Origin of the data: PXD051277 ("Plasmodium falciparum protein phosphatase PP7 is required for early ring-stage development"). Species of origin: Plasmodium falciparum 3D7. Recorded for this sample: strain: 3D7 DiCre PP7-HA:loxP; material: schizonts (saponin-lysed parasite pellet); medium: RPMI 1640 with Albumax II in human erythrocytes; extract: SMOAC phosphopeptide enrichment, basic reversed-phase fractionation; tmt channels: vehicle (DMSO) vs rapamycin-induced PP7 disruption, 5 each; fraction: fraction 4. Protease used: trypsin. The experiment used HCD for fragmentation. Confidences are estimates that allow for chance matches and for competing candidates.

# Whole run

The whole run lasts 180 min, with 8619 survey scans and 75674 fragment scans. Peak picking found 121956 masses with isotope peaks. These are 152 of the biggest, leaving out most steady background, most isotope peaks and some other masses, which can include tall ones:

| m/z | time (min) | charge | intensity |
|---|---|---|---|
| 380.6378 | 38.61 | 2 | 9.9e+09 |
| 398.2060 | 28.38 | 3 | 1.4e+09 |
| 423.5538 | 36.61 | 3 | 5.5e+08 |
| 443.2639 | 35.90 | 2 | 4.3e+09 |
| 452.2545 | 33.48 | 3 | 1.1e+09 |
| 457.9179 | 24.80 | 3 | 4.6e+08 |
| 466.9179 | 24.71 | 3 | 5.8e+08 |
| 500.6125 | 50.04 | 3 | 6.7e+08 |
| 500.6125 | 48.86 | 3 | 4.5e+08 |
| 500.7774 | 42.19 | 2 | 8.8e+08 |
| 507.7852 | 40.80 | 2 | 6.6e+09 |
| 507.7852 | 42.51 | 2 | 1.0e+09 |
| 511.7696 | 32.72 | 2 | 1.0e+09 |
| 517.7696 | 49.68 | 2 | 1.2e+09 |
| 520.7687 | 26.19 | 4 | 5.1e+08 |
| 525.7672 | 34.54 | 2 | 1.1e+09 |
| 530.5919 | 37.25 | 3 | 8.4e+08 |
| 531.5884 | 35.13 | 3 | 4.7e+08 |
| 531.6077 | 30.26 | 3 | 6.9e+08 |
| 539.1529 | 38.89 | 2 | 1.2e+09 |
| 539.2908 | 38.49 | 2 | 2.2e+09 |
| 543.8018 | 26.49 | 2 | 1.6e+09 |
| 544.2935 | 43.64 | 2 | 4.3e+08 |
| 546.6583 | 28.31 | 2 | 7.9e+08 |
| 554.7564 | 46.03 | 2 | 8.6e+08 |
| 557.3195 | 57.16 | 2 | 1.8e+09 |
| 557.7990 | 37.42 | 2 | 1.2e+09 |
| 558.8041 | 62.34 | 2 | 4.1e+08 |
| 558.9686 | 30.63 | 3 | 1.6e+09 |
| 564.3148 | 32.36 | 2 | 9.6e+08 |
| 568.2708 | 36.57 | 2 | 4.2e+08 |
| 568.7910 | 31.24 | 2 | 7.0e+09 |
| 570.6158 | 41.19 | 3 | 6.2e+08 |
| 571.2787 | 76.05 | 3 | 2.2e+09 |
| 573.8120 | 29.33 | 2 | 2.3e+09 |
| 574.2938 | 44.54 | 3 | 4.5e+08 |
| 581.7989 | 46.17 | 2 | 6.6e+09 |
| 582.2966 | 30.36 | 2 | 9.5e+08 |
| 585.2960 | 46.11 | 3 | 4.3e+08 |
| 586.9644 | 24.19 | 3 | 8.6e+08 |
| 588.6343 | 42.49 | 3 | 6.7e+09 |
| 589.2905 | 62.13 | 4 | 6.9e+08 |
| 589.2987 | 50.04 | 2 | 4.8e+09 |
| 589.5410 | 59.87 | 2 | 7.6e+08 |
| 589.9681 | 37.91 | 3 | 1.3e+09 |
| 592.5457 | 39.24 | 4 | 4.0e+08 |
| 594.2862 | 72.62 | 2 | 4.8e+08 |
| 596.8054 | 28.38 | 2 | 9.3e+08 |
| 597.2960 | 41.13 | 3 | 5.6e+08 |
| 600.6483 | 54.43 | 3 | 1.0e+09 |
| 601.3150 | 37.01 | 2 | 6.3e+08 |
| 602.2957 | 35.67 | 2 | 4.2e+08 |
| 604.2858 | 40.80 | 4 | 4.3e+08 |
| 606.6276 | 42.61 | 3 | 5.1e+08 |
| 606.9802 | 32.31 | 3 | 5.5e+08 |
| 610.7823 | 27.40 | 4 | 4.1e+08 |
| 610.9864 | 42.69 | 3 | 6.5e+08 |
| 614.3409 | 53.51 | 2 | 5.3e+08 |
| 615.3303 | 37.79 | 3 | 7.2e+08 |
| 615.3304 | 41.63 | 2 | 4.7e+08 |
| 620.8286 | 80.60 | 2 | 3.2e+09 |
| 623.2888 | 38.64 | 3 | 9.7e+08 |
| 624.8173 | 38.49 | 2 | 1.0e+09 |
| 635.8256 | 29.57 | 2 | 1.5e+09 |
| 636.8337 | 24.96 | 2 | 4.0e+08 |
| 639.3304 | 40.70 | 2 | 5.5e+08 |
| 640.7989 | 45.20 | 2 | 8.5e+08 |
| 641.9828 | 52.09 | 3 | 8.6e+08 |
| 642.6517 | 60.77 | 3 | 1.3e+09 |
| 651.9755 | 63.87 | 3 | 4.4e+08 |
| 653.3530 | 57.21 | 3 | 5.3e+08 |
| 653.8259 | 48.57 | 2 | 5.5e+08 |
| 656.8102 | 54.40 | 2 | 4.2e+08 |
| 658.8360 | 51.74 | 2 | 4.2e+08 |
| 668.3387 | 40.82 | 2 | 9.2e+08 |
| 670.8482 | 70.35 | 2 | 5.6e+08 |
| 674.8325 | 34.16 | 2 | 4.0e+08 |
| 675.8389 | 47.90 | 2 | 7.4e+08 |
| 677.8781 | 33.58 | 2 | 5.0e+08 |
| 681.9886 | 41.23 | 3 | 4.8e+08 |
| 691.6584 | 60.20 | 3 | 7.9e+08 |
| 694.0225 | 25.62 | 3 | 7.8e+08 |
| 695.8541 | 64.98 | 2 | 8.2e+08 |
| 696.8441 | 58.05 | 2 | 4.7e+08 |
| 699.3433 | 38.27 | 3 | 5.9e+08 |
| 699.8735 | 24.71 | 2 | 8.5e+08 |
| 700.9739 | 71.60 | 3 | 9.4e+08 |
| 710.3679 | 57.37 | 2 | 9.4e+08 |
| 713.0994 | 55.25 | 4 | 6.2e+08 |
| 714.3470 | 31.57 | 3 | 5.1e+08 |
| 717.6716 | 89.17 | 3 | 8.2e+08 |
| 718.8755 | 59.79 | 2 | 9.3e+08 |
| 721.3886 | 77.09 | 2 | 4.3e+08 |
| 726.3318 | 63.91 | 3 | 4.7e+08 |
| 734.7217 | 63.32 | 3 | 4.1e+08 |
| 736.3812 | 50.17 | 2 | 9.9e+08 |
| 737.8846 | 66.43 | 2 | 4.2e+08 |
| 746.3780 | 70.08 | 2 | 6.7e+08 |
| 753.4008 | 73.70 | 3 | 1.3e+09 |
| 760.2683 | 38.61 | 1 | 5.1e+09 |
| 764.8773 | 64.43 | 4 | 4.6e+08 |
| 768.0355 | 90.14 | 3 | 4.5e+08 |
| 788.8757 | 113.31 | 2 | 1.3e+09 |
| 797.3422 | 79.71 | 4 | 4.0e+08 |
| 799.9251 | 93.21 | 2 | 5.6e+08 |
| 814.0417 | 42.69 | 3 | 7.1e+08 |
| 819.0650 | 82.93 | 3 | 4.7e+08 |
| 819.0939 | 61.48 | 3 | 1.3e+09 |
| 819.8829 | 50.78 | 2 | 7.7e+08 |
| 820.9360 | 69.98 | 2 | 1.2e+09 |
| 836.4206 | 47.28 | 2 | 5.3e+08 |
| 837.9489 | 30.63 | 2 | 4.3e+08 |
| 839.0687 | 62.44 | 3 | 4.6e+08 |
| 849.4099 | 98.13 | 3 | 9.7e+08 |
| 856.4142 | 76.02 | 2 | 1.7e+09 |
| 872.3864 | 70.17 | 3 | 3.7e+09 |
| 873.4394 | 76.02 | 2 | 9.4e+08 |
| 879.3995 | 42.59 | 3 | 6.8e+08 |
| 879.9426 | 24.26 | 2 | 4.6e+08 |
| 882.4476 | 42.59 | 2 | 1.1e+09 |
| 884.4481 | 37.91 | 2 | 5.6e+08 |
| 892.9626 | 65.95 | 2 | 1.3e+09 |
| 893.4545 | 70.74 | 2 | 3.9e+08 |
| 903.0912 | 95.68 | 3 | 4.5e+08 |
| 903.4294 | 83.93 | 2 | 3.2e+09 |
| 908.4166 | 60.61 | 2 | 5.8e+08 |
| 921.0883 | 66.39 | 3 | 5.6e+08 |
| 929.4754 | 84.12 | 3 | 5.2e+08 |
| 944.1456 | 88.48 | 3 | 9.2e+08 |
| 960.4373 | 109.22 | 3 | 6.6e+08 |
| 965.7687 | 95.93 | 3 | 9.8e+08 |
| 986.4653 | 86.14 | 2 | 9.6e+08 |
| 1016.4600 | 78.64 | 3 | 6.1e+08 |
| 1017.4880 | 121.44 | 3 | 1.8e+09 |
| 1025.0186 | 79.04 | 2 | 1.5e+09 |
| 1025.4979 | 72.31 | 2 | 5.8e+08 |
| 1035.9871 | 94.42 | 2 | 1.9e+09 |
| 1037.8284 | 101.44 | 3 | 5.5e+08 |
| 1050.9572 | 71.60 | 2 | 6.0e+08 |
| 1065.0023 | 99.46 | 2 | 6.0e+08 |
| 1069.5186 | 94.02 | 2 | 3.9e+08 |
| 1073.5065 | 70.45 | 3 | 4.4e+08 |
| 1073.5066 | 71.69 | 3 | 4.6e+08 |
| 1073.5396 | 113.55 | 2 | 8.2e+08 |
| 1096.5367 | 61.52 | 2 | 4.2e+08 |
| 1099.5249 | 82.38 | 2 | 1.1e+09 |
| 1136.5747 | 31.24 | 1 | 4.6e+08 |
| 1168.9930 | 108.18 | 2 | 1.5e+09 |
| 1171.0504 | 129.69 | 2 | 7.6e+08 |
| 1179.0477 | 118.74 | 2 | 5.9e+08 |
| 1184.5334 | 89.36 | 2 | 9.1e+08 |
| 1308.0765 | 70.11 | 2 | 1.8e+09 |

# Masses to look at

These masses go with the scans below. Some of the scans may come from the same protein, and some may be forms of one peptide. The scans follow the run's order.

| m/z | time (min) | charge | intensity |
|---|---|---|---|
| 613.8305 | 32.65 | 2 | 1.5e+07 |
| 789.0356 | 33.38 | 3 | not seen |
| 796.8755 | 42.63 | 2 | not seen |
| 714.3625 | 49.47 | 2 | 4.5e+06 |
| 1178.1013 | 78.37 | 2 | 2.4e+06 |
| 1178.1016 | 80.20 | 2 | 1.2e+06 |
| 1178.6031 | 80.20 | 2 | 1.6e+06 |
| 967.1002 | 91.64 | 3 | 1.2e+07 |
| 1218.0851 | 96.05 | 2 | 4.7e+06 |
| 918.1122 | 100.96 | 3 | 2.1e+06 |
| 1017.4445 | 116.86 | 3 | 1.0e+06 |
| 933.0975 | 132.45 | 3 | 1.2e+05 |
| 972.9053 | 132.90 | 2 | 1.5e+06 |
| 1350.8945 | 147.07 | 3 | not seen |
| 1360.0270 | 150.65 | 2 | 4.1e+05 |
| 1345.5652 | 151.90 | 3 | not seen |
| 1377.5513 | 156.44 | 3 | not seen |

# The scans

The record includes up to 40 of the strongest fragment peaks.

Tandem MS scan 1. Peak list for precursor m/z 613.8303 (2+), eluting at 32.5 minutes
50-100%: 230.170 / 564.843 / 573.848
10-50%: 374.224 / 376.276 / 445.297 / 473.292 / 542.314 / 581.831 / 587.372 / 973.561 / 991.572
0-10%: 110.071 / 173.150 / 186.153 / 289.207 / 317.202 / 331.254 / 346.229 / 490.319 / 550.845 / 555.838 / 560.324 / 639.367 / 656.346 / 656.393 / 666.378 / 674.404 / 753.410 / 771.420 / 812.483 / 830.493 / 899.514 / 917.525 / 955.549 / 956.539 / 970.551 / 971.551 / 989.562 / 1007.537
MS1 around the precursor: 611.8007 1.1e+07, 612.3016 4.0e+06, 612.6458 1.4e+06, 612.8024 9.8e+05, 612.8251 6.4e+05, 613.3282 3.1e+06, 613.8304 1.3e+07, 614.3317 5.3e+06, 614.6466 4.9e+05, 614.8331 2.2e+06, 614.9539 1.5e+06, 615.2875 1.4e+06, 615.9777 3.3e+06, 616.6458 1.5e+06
Matches: {"(tmt)-SGVS(ph)PNK(tmt)": 0.99}
Ions assigned:
564.843	prec-H3PO4(2+)
230.170	tag ion
587.372	y3
542.314	b4-H3PO4
473.292	b3
376.276	y1
374.224	b2
445.297	a3
317.202	b1
656.393	y4-H3PO4
812.483	y6-H3PO4
490.319	y2
289.207	a1
753.410	b6-H3PO4
639.367	b5-H3PO4
346.229	a2

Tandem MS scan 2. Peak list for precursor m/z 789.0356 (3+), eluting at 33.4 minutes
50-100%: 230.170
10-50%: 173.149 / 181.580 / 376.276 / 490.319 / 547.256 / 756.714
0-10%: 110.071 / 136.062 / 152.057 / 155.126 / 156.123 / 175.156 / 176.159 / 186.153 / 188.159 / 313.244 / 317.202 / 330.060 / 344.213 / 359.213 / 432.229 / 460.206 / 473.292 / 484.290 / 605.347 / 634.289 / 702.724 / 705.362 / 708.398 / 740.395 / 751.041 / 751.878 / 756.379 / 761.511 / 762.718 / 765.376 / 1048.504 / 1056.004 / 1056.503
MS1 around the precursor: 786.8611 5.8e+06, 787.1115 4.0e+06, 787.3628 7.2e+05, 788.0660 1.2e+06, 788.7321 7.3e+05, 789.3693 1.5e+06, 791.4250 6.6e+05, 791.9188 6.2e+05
Matches: {"(tmt)-SDDSVNK(tmt)S(ph)NDC(cam)DNK(tmt)": 0.95}
Ions assigned:
230.170	tag ion
490.319	y2
376.276	y1
547.256	b3
756.714	prec-H3PO4(3+) isotope
432.229	b2
634.289	b4
765.376	y4
756.379	prec-H3PO4(3+)
317.202	b1
605.347	y3
751.878	b10-H3PO4(2+)
473.292	y2-NH3

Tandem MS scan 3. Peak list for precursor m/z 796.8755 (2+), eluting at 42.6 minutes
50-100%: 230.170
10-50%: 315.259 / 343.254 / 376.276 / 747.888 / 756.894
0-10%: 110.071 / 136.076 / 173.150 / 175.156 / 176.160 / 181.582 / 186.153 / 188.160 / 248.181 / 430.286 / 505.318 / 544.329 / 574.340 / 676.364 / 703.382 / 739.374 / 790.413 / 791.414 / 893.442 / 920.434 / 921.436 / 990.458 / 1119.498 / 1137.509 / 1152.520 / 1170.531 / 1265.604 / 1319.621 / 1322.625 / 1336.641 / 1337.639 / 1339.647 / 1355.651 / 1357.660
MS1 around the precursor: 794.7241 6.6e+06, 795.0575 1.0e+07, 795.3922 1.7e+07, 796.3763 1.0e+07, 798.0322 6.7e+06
Matches: no peptide assigned

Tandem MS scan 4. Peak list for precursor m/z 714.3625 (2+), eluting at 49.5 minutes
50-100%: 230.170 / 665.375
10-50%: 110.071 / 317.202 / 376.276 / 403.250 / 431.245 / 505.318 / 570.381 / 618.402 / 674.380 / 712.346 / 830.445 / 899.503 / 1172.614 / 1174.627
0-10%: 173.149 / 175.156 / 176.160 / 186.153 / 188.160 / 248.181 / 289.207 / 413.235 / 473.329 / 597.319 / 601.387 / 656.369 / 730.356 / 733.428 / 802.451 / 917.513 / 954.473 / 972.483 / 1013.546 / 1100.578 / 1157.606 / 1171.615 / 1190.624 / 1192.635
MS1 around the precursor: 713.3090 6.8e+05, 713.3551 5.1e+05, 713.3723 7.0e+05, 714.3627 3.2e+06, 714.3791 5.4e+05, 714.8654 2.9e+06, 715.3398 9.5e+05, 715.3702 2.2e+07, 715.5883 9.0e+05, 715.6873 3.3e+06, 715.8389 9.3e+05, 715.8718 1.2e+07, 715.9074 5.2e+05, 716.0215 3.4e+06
Matches: {"(tmt)-SNPS(ph)DLEK(tmt)": 0.99}
Ions assigned:
230.170	tag ion
665.375	prec-H3PO4(2+)
376.276	y1
431.245	b2
618.402	y3
317.202	b1
899.503	y6-H3PO4
712.346	b5-H3PO4
403.250	a2
505.318	y2
289.207	a1
733.428	y4
802.451	y5-H3PO4
597.319	b4-H3PO4
954.473	b7-H3PO4
413.235	b2-H2O
1013.546	y7-H3PO4

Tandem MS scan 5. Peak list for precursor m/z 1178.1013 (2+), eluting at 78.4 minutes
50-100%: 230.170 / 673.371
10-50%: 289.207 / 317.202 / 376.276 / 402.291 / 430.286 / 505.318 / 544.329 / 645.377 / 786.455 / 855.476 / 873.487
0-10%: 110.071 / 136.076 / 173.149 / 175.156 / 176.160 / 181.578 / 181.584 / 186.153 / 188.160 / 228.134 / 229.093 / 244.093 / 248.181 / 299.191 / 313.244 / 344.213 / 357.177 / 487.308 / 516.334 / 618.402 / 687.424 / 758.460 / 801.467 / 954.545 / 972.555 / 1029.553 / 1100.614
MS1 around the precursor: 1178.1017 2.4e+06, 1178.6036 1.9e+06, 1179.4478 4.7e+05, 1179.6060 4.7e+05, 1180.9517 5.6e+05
Matches: {"(tmt)-SINEISVQQNNNS(ph)IEK(tmt)": 0.99}
Ions assigned:
230.170	tag ion
673.371	b4
317.202	b1
376.276	y1
645.377	a4
544.329	b3
873.487	b6
786.455	b5
430.286	b2
505.318	y2
402.291	a2
289.207	a1
855.476	b6-H2O
687.424	y4-H3PO4
758.460	a5
618.402	y3
516.334	a3
954.545	b7-H2O
1100.614	b8
801.467	y5-H3PO4
972.555	b7
244.093	internal NE
228.134	internal IN
487.308	y2-H2O
229.093	internal NN
1029.553	y7-H3PO4
357.177	internal INE

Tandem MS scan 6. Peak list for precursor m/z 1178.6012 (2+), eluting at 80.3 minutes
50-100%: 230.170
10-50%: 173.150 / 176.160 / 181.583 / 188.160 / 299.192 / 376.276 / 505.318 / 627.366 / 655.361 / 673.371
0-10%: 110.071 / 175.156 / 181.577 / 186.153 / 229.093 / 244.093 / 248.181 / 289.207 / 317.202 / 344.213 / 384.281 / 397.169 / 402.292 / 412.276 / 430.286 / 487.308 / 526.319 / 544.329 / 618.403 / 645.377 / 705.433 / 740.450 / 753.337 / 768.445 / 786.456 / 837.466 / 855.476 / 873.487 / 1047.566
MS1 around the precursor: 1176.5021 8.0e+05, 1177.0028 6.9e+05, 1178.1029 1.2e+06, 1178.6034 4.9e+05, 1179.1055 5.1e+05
Matches: {"(tmt)-S(ph)INEISVQQNNNSIEK(tmt) with an M+1 precursor": 0.55, "(tmt)-SINEIS(ph)VQQNNNSIEK(tmt) with an M+1 precursor": 0.45}
Same sequence; the site is what is uncertain.
Ions assigned (best match):
230.170	tag ion
376.276	y1
655.361	b4-H3PO4
505.318	y2
412.276	b2-H3PO4
855.476	b6-H3PO4
705.433	y4
397.169	b1
526.319	b3-H3PO4
618.403	y3
768.445	b5-H3PO4
487.308	y2-H2O
753.337	b4
1047.566	y7

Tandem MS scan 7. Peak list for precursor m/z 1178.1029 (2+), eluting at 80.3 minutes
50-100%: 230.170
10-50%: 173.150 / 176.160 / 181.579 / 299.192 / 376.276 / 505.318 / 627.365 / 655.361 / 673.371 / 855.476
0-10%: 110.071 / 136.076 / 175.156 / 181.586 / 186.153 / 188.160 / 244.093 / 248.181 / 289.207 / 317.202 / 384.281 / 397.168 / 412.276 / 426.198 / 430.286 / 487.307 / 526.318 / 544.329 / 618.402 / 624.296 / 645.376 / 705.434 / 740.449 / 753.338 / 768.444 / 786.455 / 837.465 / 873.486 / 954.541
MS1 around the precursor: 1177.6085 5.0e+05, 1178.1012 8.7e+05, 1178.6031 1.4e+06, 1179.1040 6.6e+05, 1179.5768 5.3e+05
Same precursor as scan 5, but 2 min later. A modification may sit on another residue here, which would move the fragments between the two sites. Shared peaks include that scan's y1, y2 and y3.
Matches: {"(tmt)-S(ph)INEISVQQNNNSIEK(tmt)": 0.85, "(tmt)-SINEIS(ph)VQQNNNSIEK(tmt)": 0.10}
Same sequence; the site is what is uncertain.
Ions assigned (best match):
230.170	tag ion
376.276	y1
655.361	b4-H3PO4
505.318	y2
855.476	b6-H3PO4
412.276	b2-H3PO4
526.318	b3-H3PO4
397.168	b1
768.444	b5-H3PO4
705.434	y4
618.402	y3
487.307	y2-H2O
954.541	b7-H3PO4
753.338	b4
624.296	b3

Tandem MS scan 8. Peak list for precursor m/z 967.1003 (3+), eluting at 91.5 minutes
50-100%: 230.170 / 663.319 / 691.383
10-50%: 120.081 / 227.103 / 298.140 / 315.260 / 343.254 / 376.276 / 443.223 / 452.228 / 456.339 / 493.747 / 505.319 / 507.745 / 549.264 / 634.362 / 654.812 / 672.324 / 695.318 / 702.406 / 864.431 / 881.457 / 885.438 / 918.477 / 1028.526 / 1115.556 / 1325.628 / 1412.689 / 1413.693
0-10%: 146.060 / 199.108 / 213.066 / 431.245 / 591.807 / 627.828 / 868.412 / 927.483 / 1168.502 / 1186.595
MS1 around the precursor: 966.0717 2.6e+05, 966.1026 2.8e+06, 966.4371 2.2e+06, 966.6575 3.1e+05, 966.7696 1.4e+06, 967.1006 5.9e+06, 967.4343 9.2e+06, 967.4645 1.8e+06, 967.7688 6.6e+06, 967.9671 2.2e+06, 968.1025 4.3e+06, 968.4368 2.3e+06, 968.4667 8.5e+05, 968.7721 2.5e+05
Matches: {"(tmt)-IY(ph)EGLTTTNGAQTYY(ph)NDNDK(tmt)": 0.20, "(tmt)-IY(ph)EGLTTTNGAQTY(ph)YNDNDK(tmt)": 0.15, "(tmt)-IY(ph)EGLTT(ph)TNGAQTYYNDNDK(tmt)": 0.10, "(tmt)-IY(ph)EGLTTT(ph)NGAQTYYNDNDK(tmt)": 0.05}
Same sequence; the site is what is uncertain.
Ions assigned (best match):
230.170	tag ion
376.276	y1
1413.693	b11-H2O isotope
1412.689	b11-H2O
343.254	b1
315.260	a1
885.438	b5

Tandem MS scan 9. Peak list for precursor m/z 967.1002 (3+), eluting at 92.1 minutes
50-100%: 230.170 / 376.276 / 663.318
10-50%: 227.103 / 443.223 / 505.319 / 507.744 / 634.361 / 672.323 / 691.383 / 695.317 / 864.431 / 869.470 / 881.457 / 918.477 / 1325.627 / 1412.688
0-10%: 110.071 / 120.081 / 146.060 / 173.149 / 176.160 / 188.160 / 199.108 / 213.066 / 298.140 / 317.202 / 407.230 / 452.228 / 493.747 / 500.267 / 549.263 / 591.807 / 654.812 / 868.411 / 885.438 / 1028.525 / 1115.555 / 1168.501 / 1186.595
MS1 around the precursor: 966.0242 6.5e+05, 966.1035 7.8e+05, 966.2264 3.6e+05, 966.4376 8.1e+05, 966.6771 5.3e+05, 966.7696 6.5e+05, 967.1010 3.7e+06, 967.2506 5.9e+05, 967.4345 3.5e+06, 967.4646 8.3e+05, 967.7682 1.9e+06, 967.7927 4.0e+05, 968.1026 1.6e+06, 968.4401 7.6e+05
Matches: {"(tmt)-IY(ph)EGLTTTNGAQTYY(ph)NDNDK(tmt)": 0.15, "(tmt)-IY(ph)EGLTTTNGAQTY(ph)YNDNDK(tmt)": 0.10, "(tmt)-SDREGK(tmt)MYC(cam)S(ph)GDGHDC(cam)EK(tmt) with an M+1 precursor": 0.10, "(tmt)-IY(ph)EGLTT(ph)TNGAQTYYNDNDK(tmt)": 0.10}
Ions assigned (best match):
230.170	tag ion
376.276	y1
1412.688	b11-H2O
885.438	b5

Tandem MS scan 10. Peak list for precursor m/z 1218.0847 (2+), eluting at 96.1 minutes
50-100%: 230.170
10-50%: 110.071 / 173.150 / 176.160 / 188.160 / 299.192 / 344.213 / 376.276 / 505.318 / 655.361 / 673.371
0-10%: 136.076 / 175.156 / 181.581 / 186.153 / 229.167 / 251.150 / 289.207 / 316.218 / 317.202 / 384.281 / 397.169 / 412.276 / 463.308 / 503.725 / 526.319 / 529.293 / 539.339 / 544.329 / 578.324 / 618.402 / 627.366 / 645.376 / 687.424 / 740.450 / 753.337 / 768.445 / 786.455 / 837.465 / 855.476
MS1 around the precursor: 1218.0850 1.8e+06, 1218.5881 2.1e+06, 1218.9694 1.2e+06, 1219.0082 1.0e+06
Relative to scan 7, this peptide measures about 79.96 Da heavier. Shared peaks include scan 7's b1, b4, y1, y2 and y3.
Matches: {"(tmt)-S(ph)INEISVQQNNNS(ph)IEK(tmt)": 0.95}
Ions assigned:
230.170	tag ion
376.276	y1
655.361	b4-H3PO4
505.318	y2
855.476	b6-H3PO4
412.276	b2-H3PO4
768.445	b5-H3PO4
687.424	y4-H3PO4
397.169	b1
526.319	b3-H3PO4
618.402	y3
753.337	b4

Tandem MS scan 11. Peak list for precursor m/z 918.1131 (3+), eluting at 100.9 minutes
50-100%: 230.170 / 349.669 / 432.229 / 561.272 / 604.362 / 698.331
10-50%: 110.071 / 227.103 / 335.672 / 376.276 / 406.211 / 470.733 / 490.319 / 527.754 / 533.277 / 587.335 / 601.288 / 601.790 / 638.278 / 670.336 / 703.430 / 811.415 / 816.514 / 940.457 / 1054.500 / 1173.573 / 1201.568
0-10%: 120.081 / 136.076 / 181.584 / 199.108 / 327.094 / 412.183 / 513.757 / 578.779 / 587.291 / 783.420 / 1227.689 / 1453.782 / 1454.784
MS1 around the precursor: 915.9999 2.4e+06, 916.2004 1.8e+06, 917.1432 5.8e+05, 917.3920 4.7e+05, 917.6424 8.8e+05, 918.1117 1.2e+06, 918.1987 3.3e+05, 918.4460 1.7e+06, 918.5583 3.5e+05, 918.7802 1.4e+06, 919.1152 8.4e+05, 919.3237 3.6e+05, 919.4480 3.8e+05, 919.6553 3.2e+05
Matches: {"(tmt)-SDEHIENFPELS(ph)NDLVNNK(tmt)": 0.99}
Ions assigned:
230.170	tag ion
698.331	b4
561.272	b3
349.669	b4(2+)
604.362	y3
432.229	b2
110.071	H immonium
376.276	y1
527.754	b7(2+)
703.430	y4
490.319	y2
470.733	b6(2+)
1054.500	b7
670.336	a4
811.415	b5
816.514	y5
227.103	internal PE
940.457	b6
533.277	a3
406.211	b5(2+)
601.790	b8(2+) isotope
1173.573	a8
1201.568	b8
601.288	b8(2+)
587.335	y3-NH3
783.420	a5
199.108	internal PE-CO
120.081	F immonium
1227.689	y9-H3PO4
1454.784	y11-H3PO4 isotope
1453.782	y11-H3PO4

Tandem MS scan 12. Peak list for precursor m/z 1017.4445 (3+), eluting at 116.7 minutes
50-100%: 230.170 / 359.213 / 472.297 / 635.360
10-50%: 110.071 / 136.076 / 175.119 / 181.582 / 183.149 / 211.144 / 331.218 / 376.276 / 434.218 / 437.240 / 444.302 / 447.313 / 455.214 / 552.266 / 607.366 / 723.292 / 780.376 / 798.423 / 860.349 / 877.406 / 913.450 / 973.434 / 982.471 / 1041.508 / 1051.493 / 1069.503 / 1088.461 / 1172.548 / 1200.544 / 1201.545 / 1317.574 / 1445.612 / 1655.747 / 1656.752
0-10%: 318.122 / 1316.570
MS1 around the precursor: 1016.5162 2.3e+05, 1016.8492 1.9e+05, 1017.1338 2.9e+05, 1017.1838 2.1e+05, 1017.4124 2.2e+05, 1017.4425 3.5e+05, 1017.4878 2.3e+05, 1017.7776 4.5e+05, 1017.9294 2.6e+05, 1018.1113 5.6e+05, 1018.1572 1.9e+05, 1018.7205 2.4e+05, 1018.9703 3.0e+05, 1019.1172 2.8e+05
Matches: {"(tmt)-EIYYDS(ph)SMPPIEDIDIHC(cam)EVC(cam)R": 0.50, "(tmt)-EIYYDSS(ph)MPPIEDIDIHC(cam)EVC(cam)R": 0.50}
Same sequence; the site is what is uncertain.
Ions assigned (best match):
230.170	tag ion
635.360	b3
359.213	b1
472.297	b2
1069.503	b7-H3PO4
973.434	y7
110.071	H immonium
913.450	b5
136.076	Y immonium
860.349	y6
723.292	y5
1201.545	y9
982.471	b6-H3PO4
183.149	internal PI-CO
798.423	b4
1088.461	y8
552.266	internal PPIED
1200.544	b8-H3PO4
455.214	internal PIED
444.302	a2
1445.612	y11
211.144	internal PI
1656.752	y13 isotope
331.218	a1
175.119	y1
437.240	internal PPIE
1655.747	y13
607.366	a3
1317.574	y10 isotope
434.218	y3
1316.570	y10
318.122	y2-NH3

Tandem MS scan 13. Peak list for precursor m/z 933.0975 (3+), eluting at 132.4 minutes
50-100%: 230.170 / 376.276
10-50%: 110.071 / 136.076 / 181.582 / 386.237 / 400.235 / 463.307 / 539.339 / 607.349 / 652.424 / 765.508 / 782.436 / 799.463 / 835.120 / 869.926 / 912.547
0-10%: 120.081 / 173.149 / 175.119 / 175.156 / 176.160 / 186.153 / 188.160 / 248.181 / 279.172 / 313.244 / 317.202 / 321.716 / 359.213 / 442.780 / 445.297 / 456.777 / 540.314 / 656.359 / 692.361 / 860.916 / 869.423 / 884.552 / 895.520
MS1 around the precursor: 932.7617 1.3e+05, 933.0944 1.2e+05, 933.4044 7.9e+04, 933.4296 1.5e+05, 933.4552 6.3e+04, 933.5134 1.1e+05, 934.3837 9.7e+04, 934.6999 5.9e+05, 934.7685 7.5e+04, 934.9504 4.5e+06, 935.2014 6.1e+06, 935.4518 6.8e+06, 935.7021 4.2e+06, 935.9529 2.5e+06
Matches: unknown

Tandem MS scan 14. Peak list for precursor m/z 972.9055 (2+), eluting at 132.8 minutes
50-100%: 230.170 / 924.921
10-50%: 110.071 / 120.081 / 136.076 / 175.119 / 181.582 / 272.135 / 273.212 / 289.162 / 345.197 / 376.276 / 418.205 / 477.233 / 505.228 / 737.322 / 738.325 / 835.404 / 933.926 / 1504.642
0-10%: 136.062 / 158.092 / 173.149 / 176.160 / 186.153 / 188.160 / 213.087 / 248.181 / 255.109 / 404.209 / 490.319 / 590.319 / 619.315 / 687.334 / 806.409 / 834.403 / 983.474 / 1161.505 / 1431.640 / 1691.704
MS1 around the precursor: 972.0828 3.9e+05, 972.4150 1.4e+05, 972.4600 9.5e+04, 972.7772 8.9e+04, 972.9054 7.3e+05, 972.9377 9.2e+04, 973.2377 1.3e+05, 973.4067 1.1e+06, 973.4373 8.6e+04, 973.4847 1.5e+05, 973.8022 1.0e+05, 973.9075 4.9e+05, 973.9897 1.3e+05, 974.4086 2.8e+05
Matches: {"(tmt)-DC(cam)IS(ph)FFEGFDENR": 0.99}
Ions assigned:
230.170	tag ion
418.205	y3
345.197	b1
289.162	y2
120.081	F immonium
175.119	y1
505.228	b2
477.233	a2
737.322	y6
272.135	y2-NH3
158.092	y1-NH3
834.403	b5-H3PO4
590.319	a3
687.334	b4-H3PO4

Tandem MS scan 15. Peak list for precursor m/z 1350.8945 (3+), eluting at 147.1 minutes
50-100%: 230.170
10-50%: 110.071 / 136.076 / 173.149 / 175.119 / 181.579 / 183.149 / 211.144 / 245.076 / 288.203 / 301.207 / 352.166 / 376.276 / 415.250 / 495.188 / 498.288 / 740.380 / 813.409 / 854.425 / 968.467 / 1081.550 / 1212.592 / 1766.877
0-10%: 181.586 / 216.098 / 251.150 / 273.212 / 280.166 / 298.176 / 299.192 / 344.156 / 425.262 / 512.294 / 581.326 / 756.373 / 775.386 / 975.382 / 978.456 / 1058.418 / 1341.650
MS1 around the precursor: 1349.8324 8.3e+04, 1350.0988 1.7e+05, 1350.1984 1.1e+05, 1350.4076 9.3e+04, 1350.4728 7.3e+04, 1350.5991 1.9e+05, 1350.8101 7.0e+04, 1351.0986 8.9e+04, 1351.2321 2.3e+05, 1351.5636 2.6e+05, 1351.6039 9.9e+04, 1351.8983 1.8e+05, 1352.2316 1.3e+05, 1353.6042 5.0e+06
Matches: {"(tmt)-ANT(ph)M(ox)S(ph)YTYSFDELNYPLS(ph)QQMLNNNNSHLR": 0.15, "(tmt)-ANT(ph)M(ox)S(ph)YTYS(ph)FDELNYPLSQQMLNNNNSHLR": 0.10, "(tmt)-ANT(ph)M(ox)SYTYS(ph)FDELNYPLS(ph)QQMLNNNNSHLR": 0.05, "(tmt)-ANT(ph)M(ox)SY(ph)TYSFDELNYPLS(ph)QQMLNNNNSHLR": 0.05}
Same sequence; the site is what is uncertain.
Ions assigned (best match):
230.170	tag ion
498.288	b3-H3PO4
288.203	y2
136.076	Y immonium
175.119	y1
415.250	b2
183.149	internal PL-CO
968.467	y8
301.207	b1
110.071	H immonium
1212.592	y10
211.144	internal PL
1081.550	y9
245.076	internal DE
854.425	y7
740.380	y6
425.262	y3
273.212	a1
975.382	b6-H3PO4
512.294	y4
251.150	internal HL

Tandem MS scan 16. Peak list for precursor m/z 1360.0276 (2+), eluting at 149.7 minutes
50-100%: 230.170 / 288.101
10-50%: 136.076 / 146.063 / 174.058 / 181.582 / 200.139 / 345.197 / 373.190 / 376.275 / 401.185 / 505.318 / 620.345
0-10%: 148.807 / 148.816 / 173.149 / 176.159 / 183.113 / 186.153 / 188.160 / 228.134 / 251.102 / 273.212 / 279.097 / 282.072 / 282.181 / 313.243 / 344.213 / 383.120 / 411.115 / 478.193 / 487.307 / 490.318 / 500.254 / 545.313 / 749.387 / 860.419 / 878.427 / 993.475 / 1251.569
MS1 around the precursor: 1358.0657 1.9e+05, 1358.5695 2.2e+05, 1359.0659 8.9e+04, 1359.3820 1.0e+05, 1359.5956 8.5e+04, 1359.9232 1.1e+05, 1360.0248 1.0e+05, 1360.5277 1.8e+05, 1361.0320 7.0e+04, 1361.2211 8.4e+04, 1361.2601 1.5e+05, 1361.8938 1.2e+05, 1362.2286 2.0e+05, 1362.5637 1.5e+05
Matches: {"(ac)-MNLVDYEIS(ph)S(ph)DEENEEDEK(tmt)": 0.60, "(ac)-MNLVDY(ph)EISS(ph)DEENEEDEK(tmt)": 0.20, "(ac)-MNLVDY(ph)EIS(ph)SDEENEEDEK(tmt)": 0.15}
Same sequence; the site is what is uncertain.
Ions assigned (best match):
230.170	tag ion
288.101	b2
376.275	y1
174.058	b1
505.318	y2
401.185	b3
200.139	internal NL-CO
146.063	a1
373.190	a3
620.345	y3
136.076	Y immonium
251.102	internal DY-CO
749.387	y4
878.427	y5
487.307	y2-H2O
228.134	internal NL
500.254	b4
279.097	internal DY
860.419	y5-H2O

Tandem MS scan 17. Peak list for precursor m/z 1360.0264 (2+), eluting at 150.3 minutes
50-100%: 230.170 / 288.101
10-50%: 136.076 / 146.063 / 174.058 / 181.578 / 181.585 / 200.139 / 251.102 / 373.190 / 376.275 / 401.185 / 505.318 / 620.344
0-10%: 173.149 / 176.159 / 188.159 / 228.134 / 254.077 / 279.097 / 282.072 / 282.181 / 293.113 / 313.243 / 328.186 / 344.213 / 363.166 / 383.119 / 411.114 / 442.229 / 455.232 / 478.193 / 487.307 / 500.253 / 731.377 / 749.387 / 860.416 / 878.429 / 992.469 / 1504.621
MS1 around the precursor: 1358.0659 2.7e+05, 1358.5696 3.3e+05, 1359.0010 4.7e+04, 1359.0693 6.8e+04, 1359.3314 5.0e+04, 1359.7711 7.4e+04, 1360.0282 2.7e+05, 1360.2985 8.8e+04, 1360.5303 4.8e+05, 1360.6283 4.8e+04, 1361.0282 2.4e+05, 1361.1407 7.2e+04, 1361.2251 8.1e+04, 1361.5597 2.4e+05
Matches: {"(ac)-MNLVDYEIS(ph)S(ph)DEENEEDEK(tmt)": 0.50, "(ac)-MNLVDY(ph)EISS(ph)DEENEEDEK(tmt)": 0.25, "(ac)-MNLVDY(ph)EIS(ph)SDEENEEDEK(tmt)": 0.20}
Same sequence; the site is what is uncertain.
Ions assigned (best match):
288.101	b2
230.170	tag ion
174.058	b1
376.275	y1
401.185	b3
505.318	y2
373.190	a3
146.063	a1
200.139	internal NL-CO
620.344	y3
251.102	internal DY-CO
136.076	Y immonium
749.387	y4
992.469	y6
487.307	y2-H2O
500.253	b4
228.134	internal NL
878.429	y5
731.377	y4-H2O
279.097	internal DY
860.416	y5-H2O
328.186	internal LVD
293.113	internal YE
442.229	internal NLVD

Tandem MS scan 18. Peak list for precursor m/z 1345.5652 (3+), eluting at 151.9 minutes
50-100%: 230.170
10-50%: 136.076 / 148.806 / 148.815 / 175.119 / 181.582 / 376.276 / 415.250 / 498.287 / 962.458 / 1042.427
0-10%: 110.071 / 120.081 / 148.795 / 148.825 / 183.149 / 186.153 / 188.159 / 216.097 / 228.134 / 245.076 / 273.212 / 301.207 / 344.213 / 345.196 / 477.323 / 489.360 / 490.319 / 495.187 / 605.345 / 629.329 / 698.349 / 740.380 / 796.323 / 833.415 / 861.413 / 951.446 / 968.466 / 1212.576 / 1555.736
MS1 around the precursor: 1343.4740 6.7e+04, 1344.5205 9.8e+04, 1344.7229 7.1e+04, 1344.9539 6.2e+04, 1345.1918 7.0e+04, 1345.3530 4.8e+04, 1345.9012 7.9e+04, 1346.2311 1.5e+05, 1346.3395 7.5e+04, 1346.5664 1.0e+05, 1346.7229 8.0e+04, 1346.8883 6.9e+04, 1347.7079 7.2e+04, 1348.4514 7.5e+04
Matches: {"(tmt)-ANT(ph)MS(ph)YTYS(ph)FDELNYPLSQQMLNNNNSHLR": 0.15, "(tmt)-ANT(ph)MS(ph)YT(ph)YSFDELNYPLSQQMLNNNNSHLR": 0.10, "(tmt)-ANT(ph)MS(ph)YTY(ph)SFDELNYPLSQQMLNNNNSHLR": 0.10, "(tmt)-ANT(ph)MS(ph)Y(ph)TYSFDELNYPLSQQMLNNNNSHLR": 0.10}
Same sequence; the site is what is uncertain.
Ions assigned (best match):
230.170	tag ion
136.076	Y immonium
498.287	b3-H3PO4
175.119	y1
415.250	b2
301.207	b1
110.071	H immonium
968.466	y8
629.329	b4-H3PO4
1555.736	y13
273.212	a1
740.380	y6
796.323	b5-H3PO4
951.446	y8-NH3
120.081	F immonium

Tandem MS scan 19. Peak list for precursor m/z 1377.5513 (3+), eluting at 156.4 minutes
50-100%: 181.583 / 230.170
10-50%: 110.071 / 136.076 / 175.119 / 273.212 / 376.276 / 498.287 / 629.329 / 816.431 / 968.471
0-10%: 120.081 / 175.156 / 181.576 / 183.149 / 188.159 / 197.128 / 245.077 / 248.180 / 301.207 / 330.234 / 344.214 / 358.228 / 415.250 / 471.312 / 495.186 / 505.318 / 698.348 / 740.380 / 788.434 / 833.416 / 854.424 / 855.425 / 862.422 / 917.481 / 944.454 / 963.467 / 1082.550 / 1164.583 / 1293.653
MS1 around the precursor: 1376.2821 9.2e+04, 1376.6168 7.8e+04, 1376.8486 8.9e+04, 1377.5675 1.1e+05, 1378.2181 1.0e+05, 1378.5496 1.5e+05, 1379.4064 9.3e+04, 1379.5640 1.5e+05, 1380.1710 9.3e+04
Matches: none found

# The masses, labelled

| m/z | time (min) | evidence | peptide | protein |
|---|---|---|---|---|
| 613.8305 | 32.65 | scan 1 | (tmt)-SGVS(ph)PNK(tmt) | Protein transport protein Sec24B, putative (C0H489) |
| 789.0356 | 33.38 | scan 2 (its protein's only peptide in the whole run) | (tmt)-SDDSVNK(tmt)S(ph)NDC(cam)DNK(tmt) | BRCT domain-containing protein (B9ZSI3) (rests on one peptide) |
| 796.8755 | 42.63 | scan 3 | unknown | - |
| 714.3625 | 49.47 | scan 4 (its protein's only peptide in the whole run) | (tmt)-SNPS(ph)DLEK(tmt) | 40S ribosomal protein S7 (Q8IET7) (rests on one peptide) |
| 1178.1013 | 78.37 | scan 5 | (tmt)-SINEISVQQNNNS(ph)IEK(tmt) | Protein transport protein Sec24B, putative (C0H489) |
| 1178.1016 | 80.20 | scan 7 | (tmt)-S(ph)INEISVQQNNNSIEK(tmt) (site uncertain) | Protein transport protein Sec24B, putative (C0H489) |
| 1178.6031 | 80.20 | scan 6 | (tmt)-S(ph)INEISVQQNNNSIEK(tmt) with an M+1 precursor (site uncertain) | Protein transport protein Sec24B, putative (C0H489) |
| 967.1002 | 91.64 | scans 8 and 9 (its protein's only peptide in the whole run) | (tmt)-IY(ph)EGLTTTNGAQTYY(ph)NDNDK(tmt) (only a guess) | Var-MDBLa_145 protein (A0A0A7M3L1), if the peptide is right (rests on one peptide) |
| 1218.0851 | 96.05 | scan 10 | (tmt)-S(ph)INEISVQQNNNS(ph)IEK(tmt) | Protein transport protein Sec24B, putative (C0H489) |
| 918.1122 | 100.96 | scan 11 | (tmt)-SDEHIENFPELS(ph)NDLVNNK(tmt) | HCNGP-like protein (Q8I479) |
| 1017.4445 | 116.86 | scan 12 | (tmt)-EIYYDS(ph)SMPPIEDIDIHC(cam)EVC(cam)R (site uncertain) | Inner membrane complex protein (A0A5K1K8Y1) |
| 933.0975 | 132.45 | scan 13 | unknown | - |
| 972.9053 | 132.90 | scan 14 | (tmt)-DC(cam)IS(ph)FFEGFDENR | Inner membrane complex protein (A0A5K1K8Y1) |
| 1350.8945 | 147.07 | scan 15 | (tmt)-ANT(ph)M(ox)S(ph)YTYSFDELNYPLS(ph)QQMLNNNNSHLR (only a guess) | Inner membrane complex protein (A0A5K1K8Y1), if the peptide is right |
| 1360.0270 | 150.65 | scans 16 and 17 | (ac)-MNLVDYEIS(ph)S(ph)DEENEEDEK(tmt) (site uncertain) | HCNGP-like protein (Q8I479) |
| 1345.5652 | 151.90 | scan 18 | (tmt)-ANT(ph)MS(ph)YTYS(ph)FDELNYPLSQQMLNNNNSHLR (only a guess) | Inner membrane complex protein (A0A5K1K8Y1), if the peptide is right |
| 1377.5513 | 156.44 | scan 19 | unknown | - |

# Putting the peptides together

- Scans 1, 5, 6, 7 and 10: 2 peptides of Protein transport protein Sec24B, putative (PF3D7_0405100, C0H489). These scans cover residues 288-303 and 687-693 of its 1350 residues.
- Scans 11, 16 and 17: 2 peptides of HCNGP-like protein (PF3D7_0502100, Q8I479). These scans cover residues 1-19 and 29-47 of its 234 residues.
- Scans 12 and 14: 2 peptides of Inner membrane complex protein (PF3D7_1345600, A0A5K1K8Y1). These scans cover residues 256-277 and 291-303 of its 370 residues. Scans 15 and 18 may belong here too.